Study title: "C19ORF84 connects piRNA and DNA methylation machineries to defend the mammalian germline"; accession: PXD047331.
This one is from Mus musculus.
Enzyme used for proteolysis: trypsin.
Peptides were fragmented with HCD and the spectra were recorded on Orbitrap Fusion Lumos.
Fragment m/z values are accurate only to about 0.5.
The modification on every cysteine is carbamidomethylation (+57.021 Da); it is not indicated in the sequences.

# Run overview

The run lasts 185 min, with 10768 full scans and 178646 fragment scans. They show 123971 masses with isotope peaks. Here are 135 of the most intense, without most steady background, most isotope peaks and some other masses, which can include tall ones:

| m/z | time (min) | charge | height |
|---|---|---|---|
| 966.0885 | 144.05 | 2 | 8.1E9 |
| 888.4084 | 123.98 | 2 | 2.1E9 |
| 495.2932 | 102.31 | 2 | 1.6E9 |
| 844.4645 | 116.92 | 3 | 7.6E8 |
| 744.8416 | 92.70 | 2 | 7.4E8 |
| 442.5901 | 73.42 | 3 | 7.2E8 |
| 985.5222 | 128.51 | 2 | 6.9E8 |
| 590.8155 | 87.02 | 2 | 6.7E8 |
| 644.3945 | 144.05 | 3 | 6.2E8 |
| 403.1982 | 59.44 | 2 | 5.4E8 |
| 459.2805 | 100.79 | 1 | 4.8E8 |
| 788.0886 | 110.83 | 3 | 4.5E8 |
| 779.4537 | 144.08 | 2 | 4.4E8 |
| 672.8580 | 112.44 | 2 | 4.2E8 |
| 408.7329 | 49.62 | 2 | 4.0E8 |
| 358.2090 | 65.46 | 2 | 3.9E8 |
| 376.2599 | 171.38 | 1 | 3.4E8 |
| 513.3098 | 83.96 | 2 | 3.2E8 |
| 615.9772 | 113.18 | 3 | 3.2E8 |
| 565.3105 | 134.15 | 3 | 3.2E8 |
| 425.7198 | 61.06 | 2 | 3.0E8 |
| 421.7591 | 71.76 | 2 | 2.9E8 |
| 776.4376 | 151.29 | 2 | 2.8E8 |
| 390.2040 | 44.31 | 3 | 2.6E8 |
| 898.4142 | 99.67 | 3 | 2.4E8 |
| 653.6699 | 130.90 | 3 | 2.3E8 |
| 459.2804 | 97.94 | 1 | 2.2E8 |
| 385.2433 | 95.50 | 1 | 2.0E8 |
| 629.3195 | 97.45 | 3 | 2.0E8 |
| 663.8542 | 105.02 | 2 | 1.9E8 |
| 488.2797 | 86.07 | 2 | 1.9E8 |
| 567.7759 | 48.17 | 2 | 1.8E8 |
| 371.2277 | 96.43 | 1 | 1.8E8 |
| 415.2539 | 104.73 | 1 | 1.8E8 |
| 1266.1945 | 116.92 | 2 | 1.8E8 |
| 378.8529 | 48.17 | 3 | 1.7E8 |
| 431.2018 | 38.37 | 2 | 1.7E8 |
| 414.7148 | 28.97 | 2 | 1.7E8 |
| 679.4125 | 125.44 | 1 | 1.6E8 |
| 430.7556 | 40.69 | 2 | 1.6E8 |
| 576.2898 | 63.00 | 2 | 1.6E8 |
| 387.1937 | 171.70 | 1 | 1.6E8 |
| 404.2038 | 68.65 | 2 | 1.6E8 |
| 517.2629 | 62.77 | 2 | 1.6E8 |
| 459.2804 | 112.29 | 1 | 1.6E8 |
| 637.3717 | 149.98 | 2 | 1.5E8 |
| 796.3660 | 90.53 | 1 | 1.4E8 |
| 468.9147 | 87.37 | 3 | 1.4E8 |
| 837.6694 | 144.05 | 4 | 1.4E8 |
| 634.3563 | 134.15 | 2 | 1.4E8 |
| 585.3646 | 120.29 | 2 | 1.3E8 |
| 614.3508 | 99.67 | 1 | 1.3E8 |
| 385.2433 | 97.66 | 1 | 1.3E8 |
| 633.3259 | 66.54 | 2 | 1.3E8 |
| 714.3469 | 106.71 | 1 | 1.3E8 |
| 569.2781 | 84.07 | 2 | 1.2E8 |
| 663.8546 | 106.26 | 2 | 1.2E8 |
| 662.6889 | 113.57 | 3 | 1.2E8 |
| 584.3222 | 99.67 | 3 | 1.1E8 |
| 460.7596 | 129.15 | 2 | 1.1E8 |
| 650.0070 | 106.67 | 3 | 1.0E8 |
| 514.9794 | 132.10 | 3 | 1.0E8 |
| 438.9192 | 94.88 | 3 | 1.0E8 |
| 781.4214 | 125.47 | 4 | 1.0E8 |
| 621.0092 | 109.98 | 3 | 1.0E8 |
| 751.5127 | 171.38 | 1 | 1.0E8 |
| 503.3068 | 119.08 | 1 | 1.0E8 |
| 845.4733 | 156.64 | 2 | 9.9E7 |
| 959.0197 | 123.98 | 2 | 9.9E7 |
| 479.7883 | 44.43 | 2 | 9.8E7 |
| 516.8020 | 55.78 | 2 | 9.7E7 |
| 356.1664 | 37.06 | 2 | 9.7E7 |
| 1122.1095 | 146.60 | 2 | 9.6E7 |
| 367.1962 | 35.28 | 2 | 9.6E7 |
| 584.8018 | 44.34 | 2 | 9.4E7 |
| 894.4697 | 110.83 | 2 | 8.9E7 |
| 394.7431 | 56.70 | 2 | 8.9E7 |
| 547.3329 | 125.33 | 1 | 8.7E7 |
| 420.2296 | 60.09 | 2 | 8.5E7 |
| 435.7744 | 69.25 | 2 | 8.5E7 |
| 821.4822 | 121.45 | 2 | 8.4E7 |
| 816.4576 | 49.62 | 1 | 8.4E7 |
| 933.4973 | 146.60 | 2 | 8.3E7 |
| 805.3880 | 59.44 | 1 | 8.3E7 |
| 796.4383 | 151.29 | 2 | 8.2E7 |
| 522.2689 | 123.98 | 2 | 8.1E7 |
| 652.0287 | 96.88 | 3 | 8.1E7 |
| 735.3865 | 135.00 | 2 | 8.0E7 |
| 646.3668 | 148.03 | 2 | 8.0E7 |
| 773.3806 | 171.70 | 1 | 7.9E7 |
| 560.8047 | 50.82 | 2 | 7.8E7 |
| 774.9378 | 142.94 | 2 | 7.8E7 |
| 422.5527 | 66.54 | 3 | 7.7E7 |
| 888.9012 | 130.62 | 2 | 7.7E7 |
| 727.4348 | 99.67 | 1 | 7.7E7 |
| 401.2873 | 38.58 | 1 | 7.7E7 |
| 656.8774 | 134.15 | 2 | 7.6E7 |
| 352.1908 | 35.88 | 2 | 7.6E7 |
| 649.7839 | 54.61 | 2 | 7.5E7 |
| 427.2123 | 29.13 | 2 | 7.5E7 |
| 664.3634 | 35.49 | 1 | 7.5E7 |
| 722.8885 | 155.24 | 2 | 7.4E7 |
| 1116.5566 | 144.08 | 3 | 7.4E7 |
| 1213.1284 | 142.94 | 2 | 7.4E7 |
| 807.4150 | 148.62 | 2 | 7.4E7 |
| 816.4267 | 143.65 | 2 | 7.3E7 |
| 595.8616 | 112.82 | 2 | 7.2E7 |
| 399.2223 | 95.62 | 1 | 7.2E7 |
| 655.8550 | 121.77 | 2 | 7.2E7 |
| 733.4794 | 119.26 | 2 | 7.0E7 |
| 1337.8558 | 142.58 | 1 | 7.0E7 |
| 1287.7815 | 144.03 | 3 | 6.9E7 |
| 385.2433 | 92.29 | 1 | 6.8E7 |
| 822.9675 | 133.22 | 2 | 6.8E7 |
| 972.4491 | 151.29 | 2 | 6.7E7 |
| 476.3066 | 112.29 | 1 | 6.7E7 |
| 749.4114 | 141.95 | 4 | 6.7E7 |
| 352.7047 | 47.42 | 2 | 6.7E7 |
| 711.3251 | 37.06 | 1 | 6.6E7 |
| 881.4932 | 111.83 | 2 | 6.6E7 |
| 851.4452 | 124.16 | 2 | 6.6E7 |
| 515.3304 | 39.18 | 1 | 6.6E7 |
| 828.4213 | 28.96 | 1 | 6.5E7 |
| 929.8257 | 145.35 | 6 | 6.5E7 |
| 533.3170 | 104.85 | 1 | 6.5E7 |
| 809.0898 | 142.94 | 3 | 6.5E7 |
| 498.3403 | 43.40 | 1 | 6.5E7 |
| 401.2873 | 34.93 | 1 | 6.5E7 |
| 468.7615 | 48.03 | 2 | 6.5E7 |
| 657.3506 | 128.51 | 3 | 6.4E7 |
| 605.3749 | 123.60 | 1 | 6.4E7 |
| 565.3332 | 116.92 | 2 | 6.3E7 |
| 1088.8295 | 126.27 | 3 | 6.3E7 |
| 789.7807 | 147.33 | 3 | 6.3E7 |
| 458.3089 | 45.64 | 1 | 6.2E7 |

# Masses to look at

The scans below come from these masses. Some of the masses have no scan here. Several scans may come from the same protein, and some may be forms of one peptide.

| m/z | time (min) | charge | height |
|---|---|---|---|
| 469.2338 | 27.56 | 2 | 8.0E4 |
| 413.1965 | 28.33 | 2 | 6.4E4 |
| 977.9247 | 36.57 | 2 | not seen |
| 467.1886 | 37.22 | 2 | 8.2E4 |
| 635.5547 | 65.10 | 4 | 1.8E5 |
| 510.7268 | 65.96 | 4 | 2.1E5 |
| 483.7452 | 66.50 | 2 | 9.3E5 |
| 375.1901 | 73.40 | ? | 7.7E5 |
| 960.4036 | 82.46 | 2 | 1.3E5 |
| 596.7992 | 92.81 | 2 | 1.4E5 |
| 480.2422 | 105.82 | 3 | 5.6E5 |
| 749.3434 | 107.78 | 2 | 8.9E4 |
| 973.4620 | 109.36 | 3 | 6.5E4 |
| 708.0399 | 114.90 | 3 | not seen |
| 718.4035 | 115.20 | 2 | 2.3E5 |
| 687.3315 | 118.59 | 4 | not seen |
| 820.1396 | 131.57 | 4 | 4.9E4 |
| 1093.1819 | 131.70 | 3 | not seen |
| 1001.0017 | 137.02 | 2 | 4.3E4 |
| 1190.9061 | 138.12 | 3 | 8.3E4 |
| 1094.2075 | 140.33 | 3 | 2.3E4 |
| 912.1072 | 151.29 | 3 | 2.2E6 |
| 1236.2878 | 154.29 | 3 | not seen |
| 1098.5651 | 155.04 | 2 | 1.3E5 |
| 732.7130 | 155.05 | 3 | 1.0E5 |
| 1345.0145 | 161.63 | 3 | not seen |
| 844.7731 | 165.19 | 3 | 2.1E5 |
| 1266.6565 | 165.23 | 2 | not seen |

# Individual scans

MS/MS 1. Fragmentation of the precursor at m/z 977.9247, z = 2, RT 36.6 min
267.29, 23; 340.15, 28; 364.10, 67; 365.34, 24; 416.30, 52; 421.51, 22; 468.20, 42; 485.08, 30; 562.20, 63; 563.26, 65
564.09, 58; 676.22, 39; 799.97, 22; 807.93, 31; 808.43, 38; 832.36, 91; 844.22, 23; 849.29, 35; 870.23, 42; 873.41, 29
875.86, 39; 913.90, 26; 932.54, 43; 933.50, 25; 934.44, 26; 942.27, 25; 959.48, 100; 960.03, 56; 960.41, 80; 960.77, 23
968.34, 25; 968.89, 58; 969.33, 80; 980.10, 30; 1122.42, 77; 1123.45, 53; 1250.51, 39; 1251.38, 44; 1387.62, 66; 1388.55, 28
Marked peaks: 340.15 [b3] | 364.10 [y3] | 468.20 [b5] | 562.20 [y9^2] | 807.93 [y14^2] | 832.36 [b8] | 844.22 [y7-H2O] | 875.86 [b15^2] | 968.34 [precursor-H2O^2] | 1122.42 [y9] | 1123.45 [y9 isotope] | 1250.51 [y10] | 1387.62 [y11] | 1388.55 [y11 isotope]
Putative peptide: SHDGAVHKPYNCSHCGK at M+1 - 0.98
Protein: Myc-associated zinc finger protein (Maz, P56671)

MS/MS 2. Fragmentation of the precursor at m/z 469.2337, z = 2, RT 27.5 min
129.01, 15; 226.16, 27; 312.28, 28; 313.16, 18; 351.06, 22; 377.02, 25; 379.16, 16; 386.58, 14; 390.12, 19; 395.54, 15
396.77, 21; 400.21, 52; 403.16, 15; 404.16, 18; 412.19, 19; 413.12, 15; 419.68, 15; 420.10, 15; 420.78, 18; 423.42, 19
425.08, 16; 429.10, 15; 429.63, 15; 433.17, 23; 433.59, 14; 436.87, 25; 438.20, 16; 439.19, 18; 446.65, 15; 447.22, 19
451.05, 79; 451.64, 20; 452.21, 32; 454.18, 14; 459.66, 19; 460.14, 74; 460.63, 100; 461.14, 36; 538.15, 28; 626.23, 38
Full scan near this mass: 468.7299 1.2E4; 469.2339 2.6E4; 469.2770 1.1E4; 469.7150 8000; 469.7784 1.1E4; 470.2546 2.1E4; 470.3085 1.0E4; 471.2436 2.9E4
Marked peaks: 312.28 [y2] | 400.21 [b3] | 460.63 [precursor-H2O^2] | 538.15 [y4] | 626.23 [b5]
Putative peptide: QRDPEHR - 0.55
Protein: ATP-dependent RNA helicase DHX8 (Dhx8, A2A4P0), if the peptide is right

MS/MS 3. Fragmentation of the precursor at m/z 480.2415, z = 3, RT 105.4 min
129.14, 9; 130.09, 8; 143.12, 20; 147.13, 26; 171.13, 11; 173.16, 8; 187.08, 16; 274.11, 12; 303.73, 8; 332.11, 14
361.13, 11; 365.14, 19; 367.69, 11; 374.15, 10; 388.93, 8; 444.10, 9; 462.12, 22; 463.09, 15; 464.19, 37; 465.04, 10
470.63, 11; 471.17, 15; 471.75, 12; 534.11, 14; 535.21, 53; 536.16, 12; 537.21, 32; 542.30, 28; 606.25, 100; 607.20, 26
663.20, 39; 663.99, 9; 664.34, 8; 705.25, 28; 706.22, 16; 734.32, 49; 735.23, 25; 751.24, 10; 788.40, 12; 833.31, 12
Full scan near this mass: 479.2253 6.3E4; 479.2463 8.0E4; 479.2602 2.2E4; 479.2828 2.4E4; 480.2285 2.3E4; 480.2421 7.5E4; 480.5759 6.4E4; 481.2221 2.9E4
Marked peaks: 147.13 [y1] | 303.73 [y6^2] | 365.14 [y3] | 367.69 [b6^2] | 374.15 [b3] | 388.93 [y8^2] | 464.19 [y4] | 465.04 [y4 isotope] | 534.11 [b4] | 535.21 [y5] | 536.16 [y5 isotope] | 606.25 [y6] | 607.20 [y6 isotope] | 663.20 [b5] | 705.25 [y7] | 706.22 [y7 isotope] | 734.32 [b6] | 735.23 [b6 isotope] | 833.31 [b7]
Putative peptide: M[Oxidation]LLCEAVAAVM[Oxidation]AK - 0.99
Protein: Arginine--tRNA ligase, cytoplasmic (Rars1, Q9D0I9)

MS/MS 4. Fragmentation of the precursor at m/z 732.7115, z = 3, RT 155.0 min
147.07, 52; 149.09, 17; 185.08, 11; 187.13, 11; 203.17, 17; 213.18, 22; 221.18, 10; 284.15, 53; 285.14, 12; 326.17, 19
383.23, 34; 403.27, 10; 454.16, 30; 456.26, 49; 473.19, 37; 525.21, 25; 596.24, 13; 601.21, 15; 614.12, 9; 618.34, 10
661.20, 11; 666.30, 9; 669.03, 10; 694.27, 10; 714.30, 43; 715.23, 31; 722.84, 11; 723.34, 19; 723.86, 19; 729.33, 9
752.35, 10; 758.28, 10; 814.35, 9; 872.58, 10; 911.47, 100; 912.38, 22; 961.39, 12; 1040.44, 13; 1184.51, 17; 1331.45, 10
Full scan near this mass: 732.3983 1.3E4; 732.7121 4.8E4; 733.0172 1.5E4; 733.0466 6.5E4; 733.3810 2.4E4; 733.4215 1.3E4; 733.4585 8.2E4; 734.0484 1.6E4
Marked peaks: 147.07 [y1] | 185.08 [a2] | 213.18 [b2] | 284.15 [b3] | 383.23 [b4] | 454.16 [b5] | 456.26 [y9^2] | 525.21 [b6] | 596.24 [b7] | 666.30 [y13^2] | 714.30 [y14-H2O^2 or y14-NH3^2] | 723.34 [y14^2] | 752.35 [b9] | 814.35 [y8] | 911.47 [y9] | 912.38 [y9 isotope] | 1040.44 [y10] | 1184.51 [y12] | 1331.45 [y13]
Putative peptide: [Acetyl]-AVAVAAAGVLM[Oxidation]GSEPGPAEELAK - 0.99
Protein: ATP-dependent RNA helicase DHX8 (Dhx8, A2A4P0)

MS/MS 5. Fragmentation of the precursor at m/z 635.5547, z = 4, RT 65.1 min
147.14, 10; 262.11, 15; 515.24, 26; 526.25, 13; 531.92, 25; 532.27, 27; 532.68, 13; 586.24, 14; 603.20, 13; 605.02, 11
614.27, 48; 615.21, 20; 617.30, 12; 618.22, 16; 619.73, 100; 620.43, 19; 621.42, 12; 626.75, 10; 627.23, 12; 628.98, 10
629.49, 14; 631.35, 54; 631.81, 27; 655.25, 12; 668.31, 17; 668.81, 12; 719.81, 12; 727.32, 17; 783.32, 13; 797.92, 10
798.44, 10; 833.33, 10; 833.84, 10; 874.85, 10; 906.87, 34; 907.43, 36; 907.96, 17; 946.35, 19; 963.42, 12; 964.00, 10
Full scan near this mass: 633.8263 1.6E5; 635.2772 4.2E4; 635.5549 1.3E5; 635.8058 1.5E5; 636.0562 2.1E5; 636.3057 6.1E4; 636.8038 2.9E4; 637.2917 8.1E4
Marked peaks: 147.14 [y1] | 262.11 [y2] | 515.24 [b4] | 526.25 [y4] | 605.02 [y14^3] | 614.27 [b5] | 615.21 [b5 isotope] | 631.35 [precursor-H2O^4] | 655.25 [y5] | 668.31 [b11^2] | 719.81 [y11^2] | 727.32 [b6] | 783.32 [y6] | 833.33 [y13^2] | 906.87 [y14^2] | 946.35 [y7] | 963.42 [y15^2]
Putative peptide: RPTCVIM[Oxidation]VKPHEEYQETYDK - 0.99
Protein: H/ACA ribonucleoprotein complex subunit 2 (Nhp2, Q9CRB2)

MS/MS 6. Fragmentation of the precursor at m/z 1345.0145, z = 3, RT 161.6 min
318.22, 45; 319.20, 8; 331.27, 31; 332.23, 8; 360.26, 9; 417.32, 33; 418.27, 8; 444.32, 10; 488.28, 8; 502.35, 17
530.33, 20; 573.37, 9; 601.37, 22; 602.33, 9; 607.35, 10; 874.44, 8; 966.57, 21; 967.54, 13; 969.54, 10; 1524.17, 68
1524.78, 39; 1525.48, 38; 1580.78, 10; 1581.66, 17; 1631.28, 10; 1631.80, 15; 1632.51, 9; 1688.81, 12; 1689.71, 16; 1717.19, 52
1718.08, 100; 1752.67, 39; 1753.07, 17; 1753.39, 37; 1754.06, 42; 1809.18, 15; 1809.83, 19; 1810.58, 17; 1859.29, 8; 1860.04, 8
Marked peaks: 318.22 [b3] | 331.27 [y3] | 417.32 [b4] | 418.27 [b4 isotope] | 444.32 [y4] | 502.35 [a5] | 530.33 [b5] | 573.37 [a6] | 601.37 [b6] | 602.33 [b6 isotope] | 607.35 [y5] | 874.44 [b9] | 966.57 [y8] | 967.54 [y8 isotope] | 969.54 [b10-H2O or y16^2] | 1524.17 [y25^2] | 1525.48 [b27-H2O^2] | 1580.78 [y26^2] | 1631.28 [y27^2] | 1688.81 [y28^2] | 1717.19 [y29^2] | 1752.67 [y30^2] | 1809.18 [y31^2]
Putative peptide: GIM[Oxidation]VLAGDTLPIEVYCHLPVLCEDQNLPYVYIPSK - 0.90
Protein: H/ACA ribonucleoprotein complex subunit 2 (Nhp2, Q9CRB2)

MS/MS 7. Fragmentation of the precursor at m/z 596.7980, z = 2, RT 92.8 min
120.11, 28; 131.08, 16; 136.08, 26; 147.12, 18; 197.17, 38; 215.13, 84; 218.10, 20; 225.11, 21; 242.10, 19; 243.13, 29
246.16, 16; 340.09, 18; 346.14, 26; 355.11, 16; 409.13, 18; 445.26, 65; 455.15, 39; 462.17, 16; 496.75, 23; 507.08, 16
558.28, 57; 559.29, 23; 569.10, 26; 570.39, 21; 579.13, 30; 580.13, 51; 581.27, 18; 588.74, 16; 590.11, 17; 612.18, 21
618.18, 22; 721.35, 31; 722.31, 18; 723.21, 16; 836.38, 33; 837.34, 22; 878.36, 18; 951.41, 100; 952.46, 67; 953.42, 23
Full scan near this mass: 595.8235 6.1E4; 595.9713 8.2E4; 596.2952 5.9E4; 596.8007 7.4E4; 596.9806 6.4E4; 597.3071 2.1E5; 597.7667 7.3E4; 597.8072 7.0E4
Marked peaks: 147.12 [y1] | 225.11 [b2-NH3] | 242.10 [b2] | 246.16 [y2] | 340.09 [b3-NH3] | 455.15 [b4-NH3] | 721.35 [y6] | 722.31 [y6 isotope] | 836.38 [y7] | 837.34 [y7 isotope] | 951.41 [y8] | 952.46 [y8 isotope]
Putative peptide: QLDDAM[Oxidation]KEVK - 0.90
Protein: Phosphodiesterase (Pde9a, A0A494BAJ0)

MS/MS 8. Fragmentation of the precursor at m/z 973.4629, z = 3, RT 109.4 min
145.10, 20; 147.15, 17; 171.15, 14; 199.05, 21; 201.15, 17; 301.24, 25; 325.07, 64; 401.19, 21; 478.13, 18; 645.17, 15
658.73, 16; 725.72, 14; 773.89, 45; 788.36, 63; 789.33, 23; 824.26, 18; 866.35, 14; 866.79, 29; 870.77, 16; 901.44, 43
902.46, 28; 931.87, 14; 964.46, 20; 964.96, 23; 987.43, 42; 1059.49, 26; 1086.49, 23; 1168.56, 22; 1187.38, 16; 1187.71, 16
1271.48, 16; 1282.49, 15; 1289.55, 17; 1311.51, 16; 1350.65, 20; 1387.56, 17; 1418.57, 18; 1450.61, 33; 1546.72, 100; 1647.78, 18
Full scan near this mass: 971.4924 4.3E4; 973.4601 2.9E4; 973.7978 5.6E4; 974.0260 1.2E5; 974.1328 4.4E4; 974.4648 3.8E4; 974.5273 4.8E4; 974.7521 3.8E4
Marked peaks: 171.15 [a2] | 199.05 [b2] | 645.17 [y12^2] | 658.73 [b12^2] | 788.36 [y7] | 789.33 [y7 isotope] | 901.44 [y8] | 902.46 [y8 isotope] | 987.43 [a9] | 1059.49 [y10] | 1271.48 [y12-H2O] | 1289.55 [y12] | 1311.51 [y24^2] | 1387.56 [b13] | 1418.57 [y13]
Putative peptide: VVVDSEEKEEGDALEDDGTLGDIQVTR - 0.90
Protein: tRNA (guanine(27)-N(2))-dimethyltransferase (Trmt1l, A2RSY6)

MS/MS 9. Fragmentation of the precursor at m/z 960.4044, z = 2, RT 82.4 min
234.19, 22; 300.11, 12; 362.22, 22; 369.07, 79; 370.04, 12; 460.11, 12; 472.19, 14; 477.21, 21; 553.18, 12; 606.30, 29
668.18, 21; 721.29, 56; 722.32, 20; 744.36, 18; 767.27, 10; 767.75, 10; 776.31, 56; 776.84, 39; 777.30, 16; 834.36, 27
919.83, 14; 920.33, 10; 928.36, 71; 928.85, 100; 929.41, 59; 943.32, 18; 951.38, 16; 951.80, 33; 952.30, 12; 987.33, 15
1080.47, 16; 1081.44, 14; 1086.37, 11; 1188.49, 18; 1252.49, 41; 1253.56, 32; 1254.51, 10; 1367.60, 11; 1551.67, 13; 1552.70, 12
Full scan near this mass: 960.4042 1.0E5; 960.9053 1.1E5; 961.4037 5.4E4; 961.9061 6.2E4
Marked peaks: 234.19 [y2] | 362.22 [y3] | 369.07 [b3] | 370.04 [b3 isotope] | 460.11 [y4-NH3] | 477.21 [y4] | 553.18 [b5] | 606.30 [y5] | 668.18 [b6] | 721.29 [y6] | 722.32 [y6 isotope] | 767.27 [y14-H2O^2] | 776.31 [y14^2] | 834.36 [y7] | 951.38 [precursor-H2O^2] | 987.33 [b9] | 1080.47 [y9] | 1081.44 [y9 isotope] | 1086.37 [b10] | 1252.49 [y11] | 1253.56 [y11 isotope] | 1367.60 [y12] | 1551.67 [y14] | 1552.70 [y14 isotope]
Putative peptide: [Gln->pyro-Glu]-QPCPSDGDM[Oxidation]VIDEDKSK - 0.99
Protein: PC4 and SFRS1-interacting protein (Psip1, Q99JF8)

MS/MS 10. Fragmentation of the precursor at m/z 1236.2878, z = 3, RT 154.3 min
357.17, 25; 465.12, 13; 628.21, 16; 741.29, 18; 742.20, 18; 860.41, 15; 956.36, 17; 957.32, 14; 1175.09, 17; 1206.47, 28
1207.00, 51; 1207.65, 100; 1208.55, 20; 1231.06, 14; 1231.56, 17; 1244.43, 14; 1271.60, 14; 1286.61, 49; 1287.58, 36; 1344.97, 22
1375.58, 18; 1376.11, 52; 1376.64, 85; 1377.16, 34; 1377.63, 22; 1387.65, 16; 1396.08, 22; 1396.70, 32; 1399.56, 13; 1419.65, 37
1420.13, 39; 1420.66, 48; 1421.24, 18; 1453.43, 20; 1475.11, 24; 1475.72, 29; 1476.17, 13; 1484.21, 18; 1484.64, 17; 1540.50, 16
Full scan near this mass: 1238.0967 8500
Marked peaks: 860.41 [y8] | 1175.09 [y21^2] | 1244.43 [b11] | 1286.61 [y12] | 1287.58 [y12 isotope] | 1387.65 [y25-NH3^2 or y25-H2O^2] | 1396.70 [y25^2] | 1399.56 [y13]
Putative peptide: EIGNCTQITNLDLQHNDLLDLPDTIGNLSSLNR - 0.55
Protein: Leucine-rich repeat protein SHOC-2 (Shoc2, O88520), if the peptide is right

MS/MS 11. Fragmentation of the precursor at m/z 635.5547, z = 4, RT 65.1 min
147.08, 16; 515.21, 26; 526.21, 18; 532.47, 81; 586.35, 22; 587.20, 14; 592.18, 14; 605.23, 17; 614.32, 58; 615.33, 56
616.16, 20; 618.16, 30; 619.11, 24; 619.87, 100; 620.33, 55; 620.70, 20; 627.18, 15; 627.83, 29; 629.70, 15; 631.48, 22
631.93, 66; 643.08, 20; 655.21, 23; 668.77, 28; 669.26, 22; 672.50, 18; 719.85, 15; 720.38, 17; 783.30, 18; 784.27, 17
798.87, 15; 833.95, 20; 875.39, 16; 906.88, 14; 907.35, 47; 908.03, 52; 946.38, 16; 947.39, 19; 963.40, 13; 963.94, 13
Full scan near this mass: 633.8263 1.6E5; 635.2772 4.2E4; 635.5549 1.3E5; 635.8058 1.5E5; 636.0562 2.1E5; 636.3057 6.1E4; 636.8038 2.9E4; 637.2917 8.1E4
The same precursor as scan 5 and at about the same time. Shared peaks include that scan's y4, y5, y6, y7, y11^2, y14^2, y14^3 and y15^2.
Marked peaks: 147.08 [y1] | 515.21 [b4] | 526.21 [y4] | 586.35 [b14^3 or a5] | 605.23 [y14^3] | 614.32 [b5] | 655.21 [y5] | 668.77 [b11^2] | 719.85 [y11^2] | 783.30 [y6] | 907.35 [y14^2] | 946.38 [y7] | 963.40 [y15^2]
Putative peptide: RPTCVIM[Oxidation]VKPHEEYQETYDK - 0.99
Protein: H/ACA ribonucleoprotein complex subunit 2 (Nhp2, Q9CRB2)

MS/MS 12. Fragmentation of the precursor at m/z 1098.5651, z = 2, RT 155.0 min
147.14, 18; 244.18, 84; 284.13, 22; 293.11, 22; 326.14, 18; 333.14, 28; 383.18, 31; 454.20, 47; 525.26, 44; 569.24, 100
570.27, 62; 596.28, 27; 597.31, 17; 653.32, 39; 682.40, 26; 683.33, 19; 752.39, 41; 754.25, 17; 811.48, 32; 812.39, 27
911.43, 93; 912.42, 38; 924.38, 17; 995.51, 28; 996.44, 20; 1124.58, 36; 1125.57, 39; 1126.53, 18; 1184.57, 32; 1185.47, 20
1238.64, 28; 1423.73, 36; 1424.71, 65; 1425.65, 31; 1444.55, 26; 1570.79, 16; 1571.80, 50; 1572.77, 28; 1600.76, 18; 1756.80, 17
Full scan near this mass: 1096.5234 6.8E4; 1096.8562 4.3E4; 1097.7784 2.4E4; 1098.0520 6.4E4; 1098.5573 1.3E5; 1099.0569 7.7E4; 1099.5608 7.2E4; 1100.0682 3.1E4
Same neutral mass as scan 4, in a different charge state and at about the same time. Recurring here: scan 4's b4, b5, b6, b7, b9, y1, y9 and y12.
Marked peaks: 147.14 [y1] | 284.13 [b3] | 383.18 [b4] | 454.20 [b5] | 525.26 [b6] | 596.28 [b7] | 653.32 [b8] | 752.39 [b9] | 911.43 [y9] | 912.42 [y9 isotope] | 995.51 [b11-NH3] | 996.44 [b11-NH3 isotope] | 1184.57 [y12] | 1185.47 [y12 isotope] | 1444.55 [y14] | 1600.76 [y16]
Putative peptide: [Acetyl]-AVAVAAAGVLM[Oxidation]GSEPGPAEELAK - 0.90
Protein: ATP-dependent RNA helicase DHX8 (Dhx8, A2A4P0)

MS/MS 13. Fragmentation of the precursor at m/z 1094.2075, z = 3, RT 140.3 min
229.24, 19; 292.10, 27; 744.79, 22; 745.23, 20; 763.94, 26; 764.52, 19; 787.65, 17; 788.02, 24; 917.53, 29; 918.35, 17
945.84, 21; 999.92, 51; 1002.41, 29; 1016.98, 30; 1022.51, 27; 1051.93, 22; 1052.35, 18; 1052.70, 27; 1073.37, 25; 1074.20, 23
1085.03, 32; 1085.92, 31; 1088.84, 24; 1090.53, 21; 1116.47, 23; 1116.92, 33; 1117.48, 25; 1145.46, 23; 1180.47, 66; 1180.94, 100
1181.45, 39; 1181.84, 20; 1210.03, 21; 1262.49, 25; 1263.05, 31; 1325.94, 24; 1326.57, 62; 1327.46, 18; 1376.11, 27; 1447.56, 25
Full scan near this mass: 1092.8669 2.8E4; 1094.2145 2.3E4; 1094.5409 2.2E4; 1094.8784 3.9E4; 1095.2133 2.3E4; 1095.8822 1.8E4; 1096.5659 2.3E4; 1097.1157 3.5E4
Marked peaks: 229.24 [y2] | 744.79 [b22^3] | 763.94 [b23^3] | 787.65 [b24^3] | 917.53 [b27^3] | 945.84 [b18^2] | 1016.98 [b20^2] | 1051.93 [b21^2] | 1116.92 [b22^2] | 1117.48 [y23-H2O^2] | 1145.46 [b23^2] | 1180.94 [b24^2] | 1262.49 [b25^2] | 1326.57 [b26^2] | 1376.11 [b27^2]
Putative peptide: FLDVALLQEHSAQHSAAAAAAEGAYQVAACLP - 0.90
Protein: Zinc finger protein 319 (Znf319, Q9ERR8)

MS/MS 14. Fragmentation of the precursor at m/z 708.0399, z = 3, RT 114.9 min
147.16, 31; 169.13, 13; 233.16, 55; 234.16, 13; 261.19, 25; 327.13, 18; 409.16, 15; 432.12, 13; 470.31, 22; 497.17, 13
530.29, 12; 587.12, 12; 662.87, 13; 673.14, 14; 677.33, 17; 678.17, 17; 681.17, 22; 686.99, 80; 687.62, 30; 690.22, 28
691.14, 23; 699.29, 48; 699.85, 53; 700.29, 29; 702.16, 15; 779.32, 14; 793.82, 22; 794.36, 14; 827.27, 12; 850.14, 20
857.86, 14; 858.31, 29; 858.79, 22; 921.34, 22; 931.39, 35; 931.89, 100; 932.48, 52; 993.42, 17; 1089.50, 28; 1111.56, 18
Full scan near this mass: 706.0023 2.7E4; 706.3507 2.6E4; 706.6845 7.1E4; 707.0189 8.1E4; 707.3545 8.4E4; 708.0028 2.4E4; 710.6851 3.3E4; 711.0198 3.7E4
Marked peaks: 147.16 [y1] | 233.16 [a2] | 261.19 [b2] | 470.31 [y4] | 702.16 [precursor-H2O^3] | 793.82 [y14^2] | 827.27 [b14^2] | 858.31 [y15^2] | 931.39 [y16^2] | 993.42 [b8-H2O] | 1111.56 [y10]
Putative peptide: M[Oxidation]LFESIHHGLDDIQPLIK - 0.90
Protein: tRNA (guanine(27)-N(2))-dimethyltransferase (Trmt1l, A2RSY6)

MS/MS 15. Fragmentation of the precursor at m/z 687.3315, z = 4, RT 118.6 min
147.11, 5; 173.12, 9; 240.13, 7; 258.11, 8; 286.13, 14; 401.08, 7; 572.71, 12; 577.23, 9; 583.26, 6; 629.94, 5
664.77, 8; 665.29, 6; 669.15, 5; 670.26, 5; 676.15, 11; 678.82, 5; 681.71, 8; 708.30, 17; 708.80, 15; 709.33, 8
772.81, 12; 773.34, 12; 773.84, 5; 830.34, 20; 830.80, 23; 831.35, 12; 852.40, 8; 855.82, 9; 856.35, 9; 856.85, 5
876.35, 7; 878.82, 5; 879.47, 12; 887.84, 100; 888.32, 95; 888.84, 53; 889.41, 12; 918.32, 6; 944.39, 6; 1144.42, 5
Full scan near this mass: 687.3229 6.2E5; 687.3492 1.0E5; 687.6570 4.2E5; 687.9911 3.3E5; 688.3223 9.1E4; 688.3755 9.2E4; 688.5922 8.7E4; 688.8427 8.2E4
Marked peaks: 676.15 [b6] | 678.82 [b13^2] | 773.34 [b7] | 887.84 [y17^2] | 1144.42 [y22^2]
Putative peptide: [Acetyl]-MATLGCPEAGRVAAADGQKWLSSGDR - 0.50
Protein: Uncharacterized protein (Gm15413, Q8BPB4), if the peptide is right

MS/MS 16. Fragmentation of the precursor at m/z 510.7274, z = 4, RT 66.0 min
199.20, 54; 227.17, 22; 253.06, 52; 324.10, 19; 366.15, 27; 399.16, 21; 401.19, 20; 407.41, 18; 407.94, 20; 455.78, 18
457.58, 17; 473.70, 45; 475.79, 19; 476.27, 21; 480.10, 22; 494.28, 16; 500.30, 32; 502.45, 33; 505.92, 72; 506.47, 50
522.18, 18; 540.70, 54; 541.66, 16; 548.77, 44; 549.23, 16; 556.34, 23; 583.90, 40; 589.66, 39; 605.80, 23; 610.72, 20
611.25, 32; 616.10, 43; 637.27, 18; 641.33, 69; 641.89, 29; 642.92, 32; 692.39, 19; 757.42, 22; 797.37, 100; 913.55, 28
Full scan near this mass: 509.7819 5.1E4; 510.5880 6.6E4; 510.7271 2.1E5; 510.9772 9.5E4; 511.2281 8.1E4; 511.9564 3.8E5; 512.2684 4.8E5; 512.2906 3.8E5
Marked peaks: none
Putative peptide: not identified

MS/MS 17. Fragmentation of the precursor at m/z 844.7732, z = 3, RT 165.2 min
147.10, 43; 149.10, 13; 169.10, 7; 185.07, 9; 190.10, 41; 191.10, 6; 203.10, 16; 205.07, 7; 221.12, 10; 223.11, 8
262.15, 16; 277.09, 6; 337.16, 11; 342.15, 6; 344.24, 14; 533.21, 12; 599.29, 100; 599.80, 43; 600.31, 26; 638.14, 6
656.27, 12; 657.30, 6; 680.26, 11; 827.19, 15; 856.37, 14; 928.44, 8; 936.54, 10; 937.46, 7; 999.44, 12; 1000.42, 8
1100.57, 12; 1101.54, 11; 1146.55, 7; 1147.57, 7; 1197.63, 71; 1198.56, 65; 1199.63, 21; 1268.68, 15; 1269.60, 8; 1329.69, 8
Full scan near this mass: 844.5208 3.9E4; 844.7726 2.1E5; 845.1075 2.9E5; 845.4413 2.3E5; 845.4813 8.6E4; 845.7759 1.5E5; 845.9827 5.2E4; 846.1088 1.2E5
Marked peaks: 169.10 [b2^2] | 190.10 [b1] | 262.15 [y2] | 337.16 [b2] | 533.21 [b4] | 599.29 [y11^2] | 680.26 [b5] | 856.37 [y8] | 928.44 [b16-H2O^2 or b16-NH3^2] | 1100.57 [y10] | 1197.63 [y11] | 1198.56 [y11 isotope] | 1268.68 [y12] | 1269.60 [y12 isotope]
Putative peptide: [Acetyl]-M[Oxidation]FPVFPCTLLAPPFPVLGLDSR - 0.90
Protein: Myc-associated zinc finger protein (Maz, P56671)

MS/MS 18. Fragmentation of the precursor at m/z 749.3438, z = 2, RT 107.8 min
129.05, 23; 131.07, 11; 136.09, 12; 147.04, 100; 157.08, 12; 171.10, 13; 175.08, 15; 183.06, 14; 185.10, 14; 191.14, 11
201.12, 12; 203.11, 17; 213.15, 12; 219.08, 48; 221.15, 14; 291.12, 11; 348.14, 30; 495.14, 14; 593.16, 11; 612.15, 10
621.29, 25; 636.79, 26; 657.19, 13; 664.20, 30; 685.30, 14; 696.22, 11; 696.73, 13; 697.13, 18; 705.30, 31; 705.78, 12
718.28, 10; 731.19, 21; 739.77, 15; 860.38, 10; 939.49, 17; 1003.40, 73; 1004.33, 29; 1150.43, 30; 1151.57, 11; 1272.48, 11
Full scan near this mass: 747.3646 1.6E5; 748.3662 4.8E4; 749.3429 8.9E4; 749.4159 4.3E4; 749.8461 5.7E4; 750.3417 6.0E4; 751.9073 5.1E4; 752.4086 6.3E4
Marked peaks: 129.05 [y1-H2O] | 147.04 [y1] | 191.14 [a2] | 201.12 [b2-H2O] | 219.08 [b2] | 348.14 [b3] | 495.14 [b4] | 664.20 [y5] | 705.30 [b6] | 1003.40 [y8] | 1004.33 [y8 isotope] | 1150.43 [y9] | 1151.57 [y9 isotope]
Putative peptide: M[Oxidation]AEFPLEPM[Oxidation]LCK - 0.99
Protein: ATP-dependent RNA helicase DHX8 (Dhx8, A2A4P0)

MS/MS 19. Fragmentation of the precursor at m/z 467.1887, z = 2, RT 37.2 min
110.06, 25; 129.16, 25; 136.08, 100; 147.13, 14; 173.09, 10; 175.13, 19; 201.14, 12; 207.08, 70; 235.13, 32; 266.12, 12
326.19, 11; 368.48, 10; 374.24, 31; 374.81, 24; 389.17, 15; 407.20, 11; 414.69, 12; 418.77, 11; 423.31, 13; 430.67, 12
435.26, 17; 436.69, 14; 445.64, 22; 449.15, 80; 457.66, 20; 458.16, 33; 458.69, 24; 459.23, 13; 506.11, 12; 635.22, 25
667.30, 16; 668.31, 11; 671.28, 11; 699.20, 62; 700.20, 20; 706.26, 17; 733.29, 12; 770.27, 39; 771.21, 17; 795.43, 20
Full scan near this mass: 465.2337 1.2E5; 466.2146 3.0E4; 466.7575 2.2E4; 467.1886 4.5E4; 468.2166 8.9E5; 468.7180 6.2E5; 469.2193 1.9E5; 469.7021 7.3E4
Marked peaks: 129.16 [y1-H2O] | 147.13 [y1] | 207.08 [a2] | 235.13 [b2] | 423.31 [y3] | 458.16 [precursor-H2O^2] | 699.20 [y5] | 700.20 [y5 isotope] | 770.27 [y6] | 771.21 [y6 isotope]
Putative peptide: YAEM[Oxidation]EM[Oxidation]K - 0.98
Protein: Crooked neck-like protein 1 (Crnkl1, P63154)

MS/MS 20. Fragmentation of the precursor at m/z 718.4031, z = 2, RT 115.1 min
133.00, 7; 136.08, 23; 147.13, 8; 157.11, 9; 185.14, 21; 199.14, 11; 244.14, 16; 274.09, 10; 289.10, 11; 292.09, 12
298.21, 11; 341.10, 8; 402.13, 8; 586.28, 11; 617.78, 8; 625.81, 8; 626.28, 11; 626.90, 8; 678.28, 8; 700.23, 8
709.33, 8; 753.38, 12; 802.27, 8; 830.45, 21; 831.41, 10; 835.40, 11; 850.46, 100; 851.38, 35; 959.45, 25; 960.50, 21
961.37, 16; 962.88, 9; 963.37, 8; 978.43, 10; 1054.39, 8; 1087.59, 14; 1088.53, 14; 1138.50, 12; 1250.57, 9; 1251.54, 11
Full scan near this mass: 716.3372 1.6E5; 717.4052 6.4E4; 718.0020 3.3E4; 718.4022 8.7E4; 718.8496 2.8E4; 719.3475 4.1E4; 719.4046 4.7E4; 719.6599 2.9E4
Marked peaks: 147.13 [y1] | 157.11 [a2] | 185.14 [b2] | 244.14 [y2] | 298.21 [b3] | 586.28 [b5] | 626.28 [y11^2] | 709.33 [precursor-H2O^2] | 753.38 [y7] | 850.46 [y8] | 851.38 [y8 isotope] | 978.43 [y9] | 1138.50 [y10] | 1251.54 [y11]
Putative peptide: LALCQPPGLELPK - 0.99
Protein: Chromodomain-helicase-DNA-binding protein 8 (Chd8, Q09XV5)

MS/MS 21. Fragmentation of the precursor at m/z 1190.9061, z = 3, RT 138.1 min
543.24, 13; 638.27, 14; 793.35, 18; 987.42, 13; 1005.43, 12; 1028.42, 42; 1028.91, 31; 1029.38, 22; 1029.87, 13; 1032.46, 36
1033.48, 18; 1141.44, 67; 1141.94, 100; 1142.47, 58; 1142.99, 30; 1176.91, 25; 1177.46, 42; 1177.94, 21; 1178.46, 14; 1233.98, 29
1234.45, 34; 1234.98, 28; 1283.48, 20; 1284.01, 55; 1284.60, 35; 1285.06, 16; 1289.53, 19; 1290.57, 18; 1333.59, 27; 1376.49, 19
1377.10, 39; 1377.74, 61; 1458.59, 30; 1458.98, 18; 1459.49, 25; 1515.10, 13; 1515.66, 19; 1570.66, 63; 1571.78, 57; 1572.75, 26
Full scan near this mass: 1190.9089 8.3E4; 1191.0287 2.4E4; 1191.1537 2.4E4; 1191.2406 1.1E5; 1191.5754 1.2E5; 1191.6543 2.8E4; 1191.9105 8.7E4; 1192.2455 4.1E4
Marked peaks: 543.24 [b6] | 638.27 [b7-H2O] | 987.42 [b10-H2O] | 1005.43 [b10] | 1028.42 [y19^2] | 1032.46 [y10] | 1033.48 [y10 isotope] | 1141.44 [y21^2] | 1177.46 [y22^2] | 1234.45 [y23^2] | 1284.01 [y24^2] | 1289.53 [b13] | 1290.57 [b13 isotope] | 1333.59 [y25^2] | 1377.10 [y26^2] | 1458.59 [y27^2] | 1515.10 [y28^2] | 1515.66 [b15]
Putative peptide: LGDGSLLYSVVNAPEPDADEEETHPVDLSSLSSK - 0.90
Protein: Bromodomain-containing protein 9 (Brd9, Q3UQU0)

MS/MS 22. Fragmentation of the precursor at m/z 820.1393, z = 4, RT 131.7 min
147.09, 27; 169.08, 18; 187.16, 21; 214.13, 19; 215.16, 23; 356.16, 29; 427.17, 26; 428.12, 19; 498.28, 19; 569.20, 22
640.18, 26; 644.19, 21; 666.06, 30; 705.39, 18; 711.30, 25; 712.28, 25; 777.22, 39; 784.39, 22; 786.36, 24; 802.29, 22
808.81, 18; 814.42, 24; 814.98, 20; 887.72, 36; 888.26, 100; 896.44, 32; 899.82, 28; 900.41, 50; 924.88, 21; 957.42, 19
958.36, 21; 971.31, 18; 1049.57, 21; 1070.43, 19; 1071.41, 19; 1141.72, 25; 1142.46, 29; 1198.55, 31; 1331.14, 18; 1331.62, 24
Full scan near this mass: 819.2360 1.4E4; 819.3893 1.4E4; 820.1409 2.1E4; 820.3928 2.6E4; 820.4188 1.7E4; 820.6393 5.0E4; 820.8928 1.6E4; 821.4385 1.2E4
Marked peaks: 356.16 [b5] | 427.17 [b6] | 498.28 [b7] | 569.20 [b8] | 640.18 [b9] | 644.19 [y6] | 711.30 [b10] | 896.44 [a13] | 899.82 [y15^2] | 1142.46 [y10-NH3 or y20^2]
Putative peptide: AAAAAAAAAAAAAAGEAINPTYYDCHFAPEVSGR - 0.90
Protein: Homeobox protein Hox-D8 (Hoxd8, P23463)

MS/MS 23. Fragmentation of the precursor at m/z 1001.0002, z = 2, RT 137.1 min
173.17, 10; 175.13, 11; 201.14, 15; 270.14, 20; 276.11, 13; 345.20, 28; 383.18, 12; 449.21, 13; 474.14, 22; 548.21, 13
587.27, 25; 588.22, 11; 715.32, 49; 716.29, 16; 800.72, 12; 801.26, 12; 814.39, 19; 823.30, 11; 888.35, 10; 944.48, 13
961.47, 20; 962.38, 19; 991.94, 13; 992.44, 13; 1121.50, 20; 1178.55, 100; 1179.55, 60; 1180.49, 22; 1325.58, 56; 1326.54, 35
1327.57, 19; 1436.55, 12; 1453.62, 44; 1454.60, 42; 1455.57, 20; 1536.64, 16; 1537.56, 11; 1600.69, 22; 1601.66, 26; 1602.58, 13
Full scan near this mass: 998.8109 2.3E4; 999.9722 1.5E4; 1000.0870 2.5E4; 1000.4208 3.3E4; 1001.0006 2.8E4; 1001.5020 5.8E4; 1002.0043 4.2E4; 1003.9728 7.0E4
Marked peaks: 173.17 [a2] | 175.13 [y1] | 201.14 [b2] | 270.14 [y2-H2O or b3-H2O] | 345.20 [y3] | 383.18 [b4-H2O] | 474.14 [y4] | 548.21 [b5] | 587.27 [y5] | 588.22 [y5 isotope] | 715.32 [y6] | 716.29 [y6 isotope] | 801.26 [y13^2] | 814.39 [y7] | 823.30 [b7] | 944.48 [y8-NH3] | 961.47 [y8] | 991.94 [precursor-H2O^2] | 1121.50 [y9] | 1178.55 [y10] | 1179.55 [y10 isotope] | 1325.58 [y11] | 1326.54 [y11 isotope] | 1436.55 [y12-NH3] | 1453.62 [y12] | 1454.60 [y12 isotope] | 1600.69 [y13] | 1601.66 [y13 isotope]
Putative peptide: VTSIM[Oxidation]QFGCFVQLEGLR - 0.99
Protein: ATP-dependent RNA helicase DHX8 (Dhx8, A2A4P0)

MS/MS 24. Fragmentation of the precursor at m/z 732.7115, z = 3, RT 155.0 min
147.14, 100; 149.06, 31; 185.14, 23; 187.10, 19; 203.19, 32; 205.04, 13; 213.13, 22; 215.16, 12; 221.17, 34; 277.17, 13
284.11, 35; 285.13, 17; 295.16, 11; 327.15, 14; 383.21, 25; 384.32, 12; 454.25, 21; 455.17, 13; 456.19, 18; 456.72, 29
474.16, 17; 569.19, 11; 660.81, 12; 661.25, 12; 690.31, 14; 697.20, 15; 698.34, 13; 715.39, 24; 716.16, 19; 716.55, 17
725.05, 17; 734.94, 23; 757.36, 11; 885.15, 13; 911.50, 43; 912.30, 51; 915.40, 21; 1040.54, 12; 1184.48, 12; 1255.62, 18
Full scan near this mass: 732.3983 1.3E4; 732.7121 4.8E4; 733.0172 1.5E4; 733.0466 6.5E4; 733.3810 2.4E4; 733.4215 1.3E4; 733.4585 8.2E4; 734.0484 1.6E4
Same precursor as scan 4 and at about the same time. Recurring here: scan 4's b3, b4, b5, y1, y9, y9^2, y10 and y12.
Marked peaks: 147.14 [y1] | 185.14 [a2] | 213.13 [b2] | 284.11 [b3] | 295.16 [y5^2] | 327.15 [b8^2] | 383.21 [b4] | 454.25 [b5] | 456.72 [y9^2] | 757.36 [y7] | 911.50 [y9] | 1040.54 [y10] | 1184.48 [y12]
Putative peptide: [Acetyl]-AVAVAAAGVLM[Oxidation]GSEPGPAEELAK - 0.99
Protein: ATP-dependent RNA helicase DHX8 (Dhx8, A2A4P0)

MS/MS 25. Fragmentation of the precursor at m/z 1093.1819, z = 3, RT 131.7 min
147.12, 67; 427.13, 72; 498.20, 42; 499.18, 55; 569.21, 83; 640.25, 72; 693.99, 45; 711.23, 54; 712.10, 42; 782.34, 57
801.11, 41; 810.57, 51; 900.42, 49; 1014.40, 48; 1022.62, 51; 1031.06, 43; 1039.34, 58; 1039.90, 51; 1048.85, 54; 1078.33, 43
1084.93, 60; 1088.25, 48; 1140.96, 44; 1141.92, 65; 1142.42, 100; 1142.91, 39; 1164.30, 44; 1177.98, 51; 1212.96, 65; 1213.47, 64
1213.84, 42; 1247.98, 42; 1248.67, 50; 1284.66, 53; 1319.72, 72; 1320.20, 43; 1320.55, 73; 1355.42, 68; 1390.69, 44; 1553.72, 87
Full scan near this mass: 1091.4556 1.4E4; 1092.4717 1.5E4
Same neutral mass as scan 22, at another charge and at about the same time. Shared peaks include scan 22's b6, b7, b8, b9 and b10.
Marked peaks: 427.13 [b6] | 498.20 [b7] | 569.21 [b8] | 640.25 [b9] | 711.23 [b10] | 782.34 [b11] | 1048.85 [y18^2] | 1141.92 [y20^2] | 1177.98 [y21^2] | 1212.96 [y22^2] | 1248.67 [y23^2] | 1319.72 [y25^2] | 1355.42 [y26^2] | 1390.69 [y27^2]
Putative peptide: AAAAAAAAAAAAAAGEAINPTYYDCHFAPEVSGR - 0.90
Protein: Homeobox protein Hox-D8 (Hoxd8, P23463)

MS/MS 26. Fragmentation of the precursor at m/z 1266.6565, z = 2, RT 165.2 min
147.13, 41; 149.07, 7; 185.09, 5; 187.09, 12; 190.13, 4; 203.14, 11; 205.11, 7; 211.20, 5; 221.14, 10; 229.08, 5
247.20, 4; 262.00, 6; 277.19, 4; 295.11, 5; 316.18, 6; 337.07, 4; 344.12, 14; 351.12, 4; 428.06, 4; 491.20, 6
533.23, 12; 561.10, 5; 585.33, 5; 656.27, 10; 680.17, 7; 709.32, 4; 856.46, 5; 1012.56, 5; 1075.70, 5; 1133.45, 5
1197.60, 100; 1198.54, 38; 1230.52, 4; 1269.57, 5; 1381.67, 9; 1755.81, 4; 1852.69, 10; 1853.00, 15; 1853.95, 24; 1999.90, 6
Same neutral mass as scan 17, at another charge and at about the same time. Recurring here: scan 17's b1, b2, b4, b5, y2, y8 and y11.
Marked peaks: 190.13 [b1] | 262.00 [y2] | 337.07 [b2] | 533.23 [b4] | 680.17 [b5] | 856.46 [y8] | 1133.45 [b9-H2O] | 1197.60 [y11] | 1198.54 [y11 isotope] | 1381.67 [y13] | 1853.00 [y17] | 1999.90 [y18]
Putative peptide: [Acetyl]-M[Oxidation]FPVFPCTLLAPPFPVLGLDSR - 0.90
Protein: Myc-associated zinc finger protein (Maz, P56671)

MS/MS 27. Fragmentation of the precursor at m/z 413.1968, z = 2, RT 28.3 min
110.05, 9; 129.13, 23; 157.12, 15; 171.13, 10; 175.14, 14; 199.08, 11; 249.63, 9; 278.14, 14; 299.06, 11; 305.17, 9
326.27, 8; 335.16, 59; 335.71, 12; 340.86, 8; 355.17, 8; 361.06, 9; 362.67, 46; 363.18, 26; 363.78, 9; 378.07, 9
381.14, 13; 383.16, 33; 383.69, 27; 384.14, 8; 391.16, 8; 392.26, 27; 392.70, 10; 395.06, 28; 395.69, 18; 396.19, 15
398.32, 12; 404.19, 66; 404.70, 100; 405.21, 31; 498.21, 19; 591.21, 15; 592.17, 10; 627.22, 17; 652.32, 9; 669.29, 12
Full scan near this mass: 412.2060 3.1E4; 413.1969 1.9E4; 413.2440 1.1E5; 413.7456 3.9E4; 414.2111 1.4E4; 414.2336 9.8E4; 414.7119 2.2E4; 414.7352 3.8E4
Marked peaks: none
Putative peptide: unassigned

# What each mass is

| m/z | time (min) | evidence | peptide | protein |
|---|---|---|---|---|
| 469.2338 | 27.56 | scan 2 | QRDPEHR (uncertain) | Dhx8, if the peptide is right |
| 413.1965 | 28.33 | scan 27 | no label | - |
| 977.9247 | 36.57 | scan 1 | SHDGAVHKPYNCSHCGK at M+1 | Maz |
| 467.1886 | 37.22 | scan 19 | YAEM[Oxidation]EM[Oxidation]K | Crnkl1 |
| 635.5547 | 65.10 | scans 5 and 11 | RPTCVIM[Oxidation]VKPHEEYQETYDK | Nhp2 |
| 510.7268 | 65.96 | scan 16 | no label | - |
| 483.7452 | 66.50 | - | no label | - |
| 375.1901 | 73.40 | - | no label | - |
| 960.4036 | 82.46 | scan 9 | [Gln->pyro-Glu]-QPCPSDGDM[Oxidation]VIDEDKSK | Psip1 |
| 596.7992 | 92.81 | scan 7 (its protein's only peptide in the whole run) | QLDDAM[Oxidation]KEVK | Pde9a (rests on one peptide) |
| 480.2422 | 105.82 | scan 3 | M[Oxidation]LLCEAVAAVM[Oxidation]AK | Rars1 |
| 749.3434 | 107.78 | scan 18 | M[Oxidation]AEFPLEPM[Oxidation]LCK | Dhx8 |
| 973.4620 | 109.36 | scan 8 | VVVDSEEKEEGDALEDDGTLGDIQVTR | Trmt1l |
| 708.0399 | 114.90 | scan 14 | M[Oxidation]LFESIHHGLDDIQPLIK | Trmt1l |
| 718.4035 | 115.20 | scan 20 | LALCQPPGLELPK | Chd8 |
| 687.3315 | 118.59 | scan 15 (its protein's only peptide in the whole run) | [Acetyl]-MATLGCPEAGRVAAADGQKWLSSGDR (only a guess) | Uncharacterized protein (Q8BPB4), if the peptide is right (rests on one peptide) |
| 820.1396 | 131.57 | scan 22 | AAAAAAAAAAAAAAGEAINPTYYDCHFAPEVSGR | Hoxd8 |
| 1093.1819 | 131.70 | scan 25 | AAAAAAAAAAAAAAGEAINPTYYDCHFAPEVSGR | Hoxd8 |
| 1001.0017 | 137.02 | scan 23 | VTSIM[Oxidation]QFGCFVQLEGLR | Dhx8 |
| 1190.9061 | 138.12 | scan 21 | LGDGSLLYSVVNAPEPDADEEETHPVDLSSLSSK | Brd9 |
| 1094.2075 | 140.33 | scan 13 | FLDVALLQEHSAQHSAAAAAAEGAYQVAACLP | Znf319 |
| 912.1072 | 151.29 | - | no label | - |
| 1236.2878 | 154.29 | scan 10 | EIGNCTQITNLDLQHNDLLDLPDTIGNLSSLNR (uncertain) | Shoc2, if the peptide is right |
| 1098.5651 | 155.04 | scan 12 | [Acetyl]-AVAVAAAGVLM[Oxidation]GSEPGPAEELAK | Dhx8 |
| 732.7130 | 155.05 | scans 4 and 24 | [Acetyl]-AVAVAAAGVLM[Oxidation]GSEPGPAEELAK | Dhx8 |
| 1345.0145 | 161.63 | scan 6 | GIM[Oxidation]VLAGDTLPIEVYCHLPVLCEDQNLPYVYIPSK | Nhp2 |
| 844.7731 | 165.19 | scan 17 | [Acetyl]-M[Oxidation]FPVFPCTLLAPPFPVLGLDSR | Maz |
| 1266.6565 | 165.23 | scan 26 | [Acetyl]-M[Oxidation]FPVFPCTLLAPPFPVLGLDSR | Maz |

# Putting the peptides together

- Scans 1, 17 and 26: 2 peptides of Myc-associated zinc finger protein (Maz, P56671). These scans cover residues 1-22 and 328-344 of its 477 residues.
- Scans 4, 12, 18, 23 and 24: 3 peptides of ATP-dependent RNA helicase DHX8 (Dhx8, A2A4P0). These scans cover residues 2-24, 296-312 and 1004-1015 of its 1244 residues. Scan 2 may belong here too.
- Scans 5, 6 and 11: 2 peptides of H/ACA ribonucleoprotein complex subunit 2 (Nhp2, Q9CRB2). These scans cover residues 77-111 and 122-141 of its 153 residues.
- Scans 8 and 14: 2 peptides of tRNA (guanine(27)-N(2))-dimethyltransferase (Trmt1l, A2RSY6). These scans cover residues 324-350 and 539-556 of its 728 residues.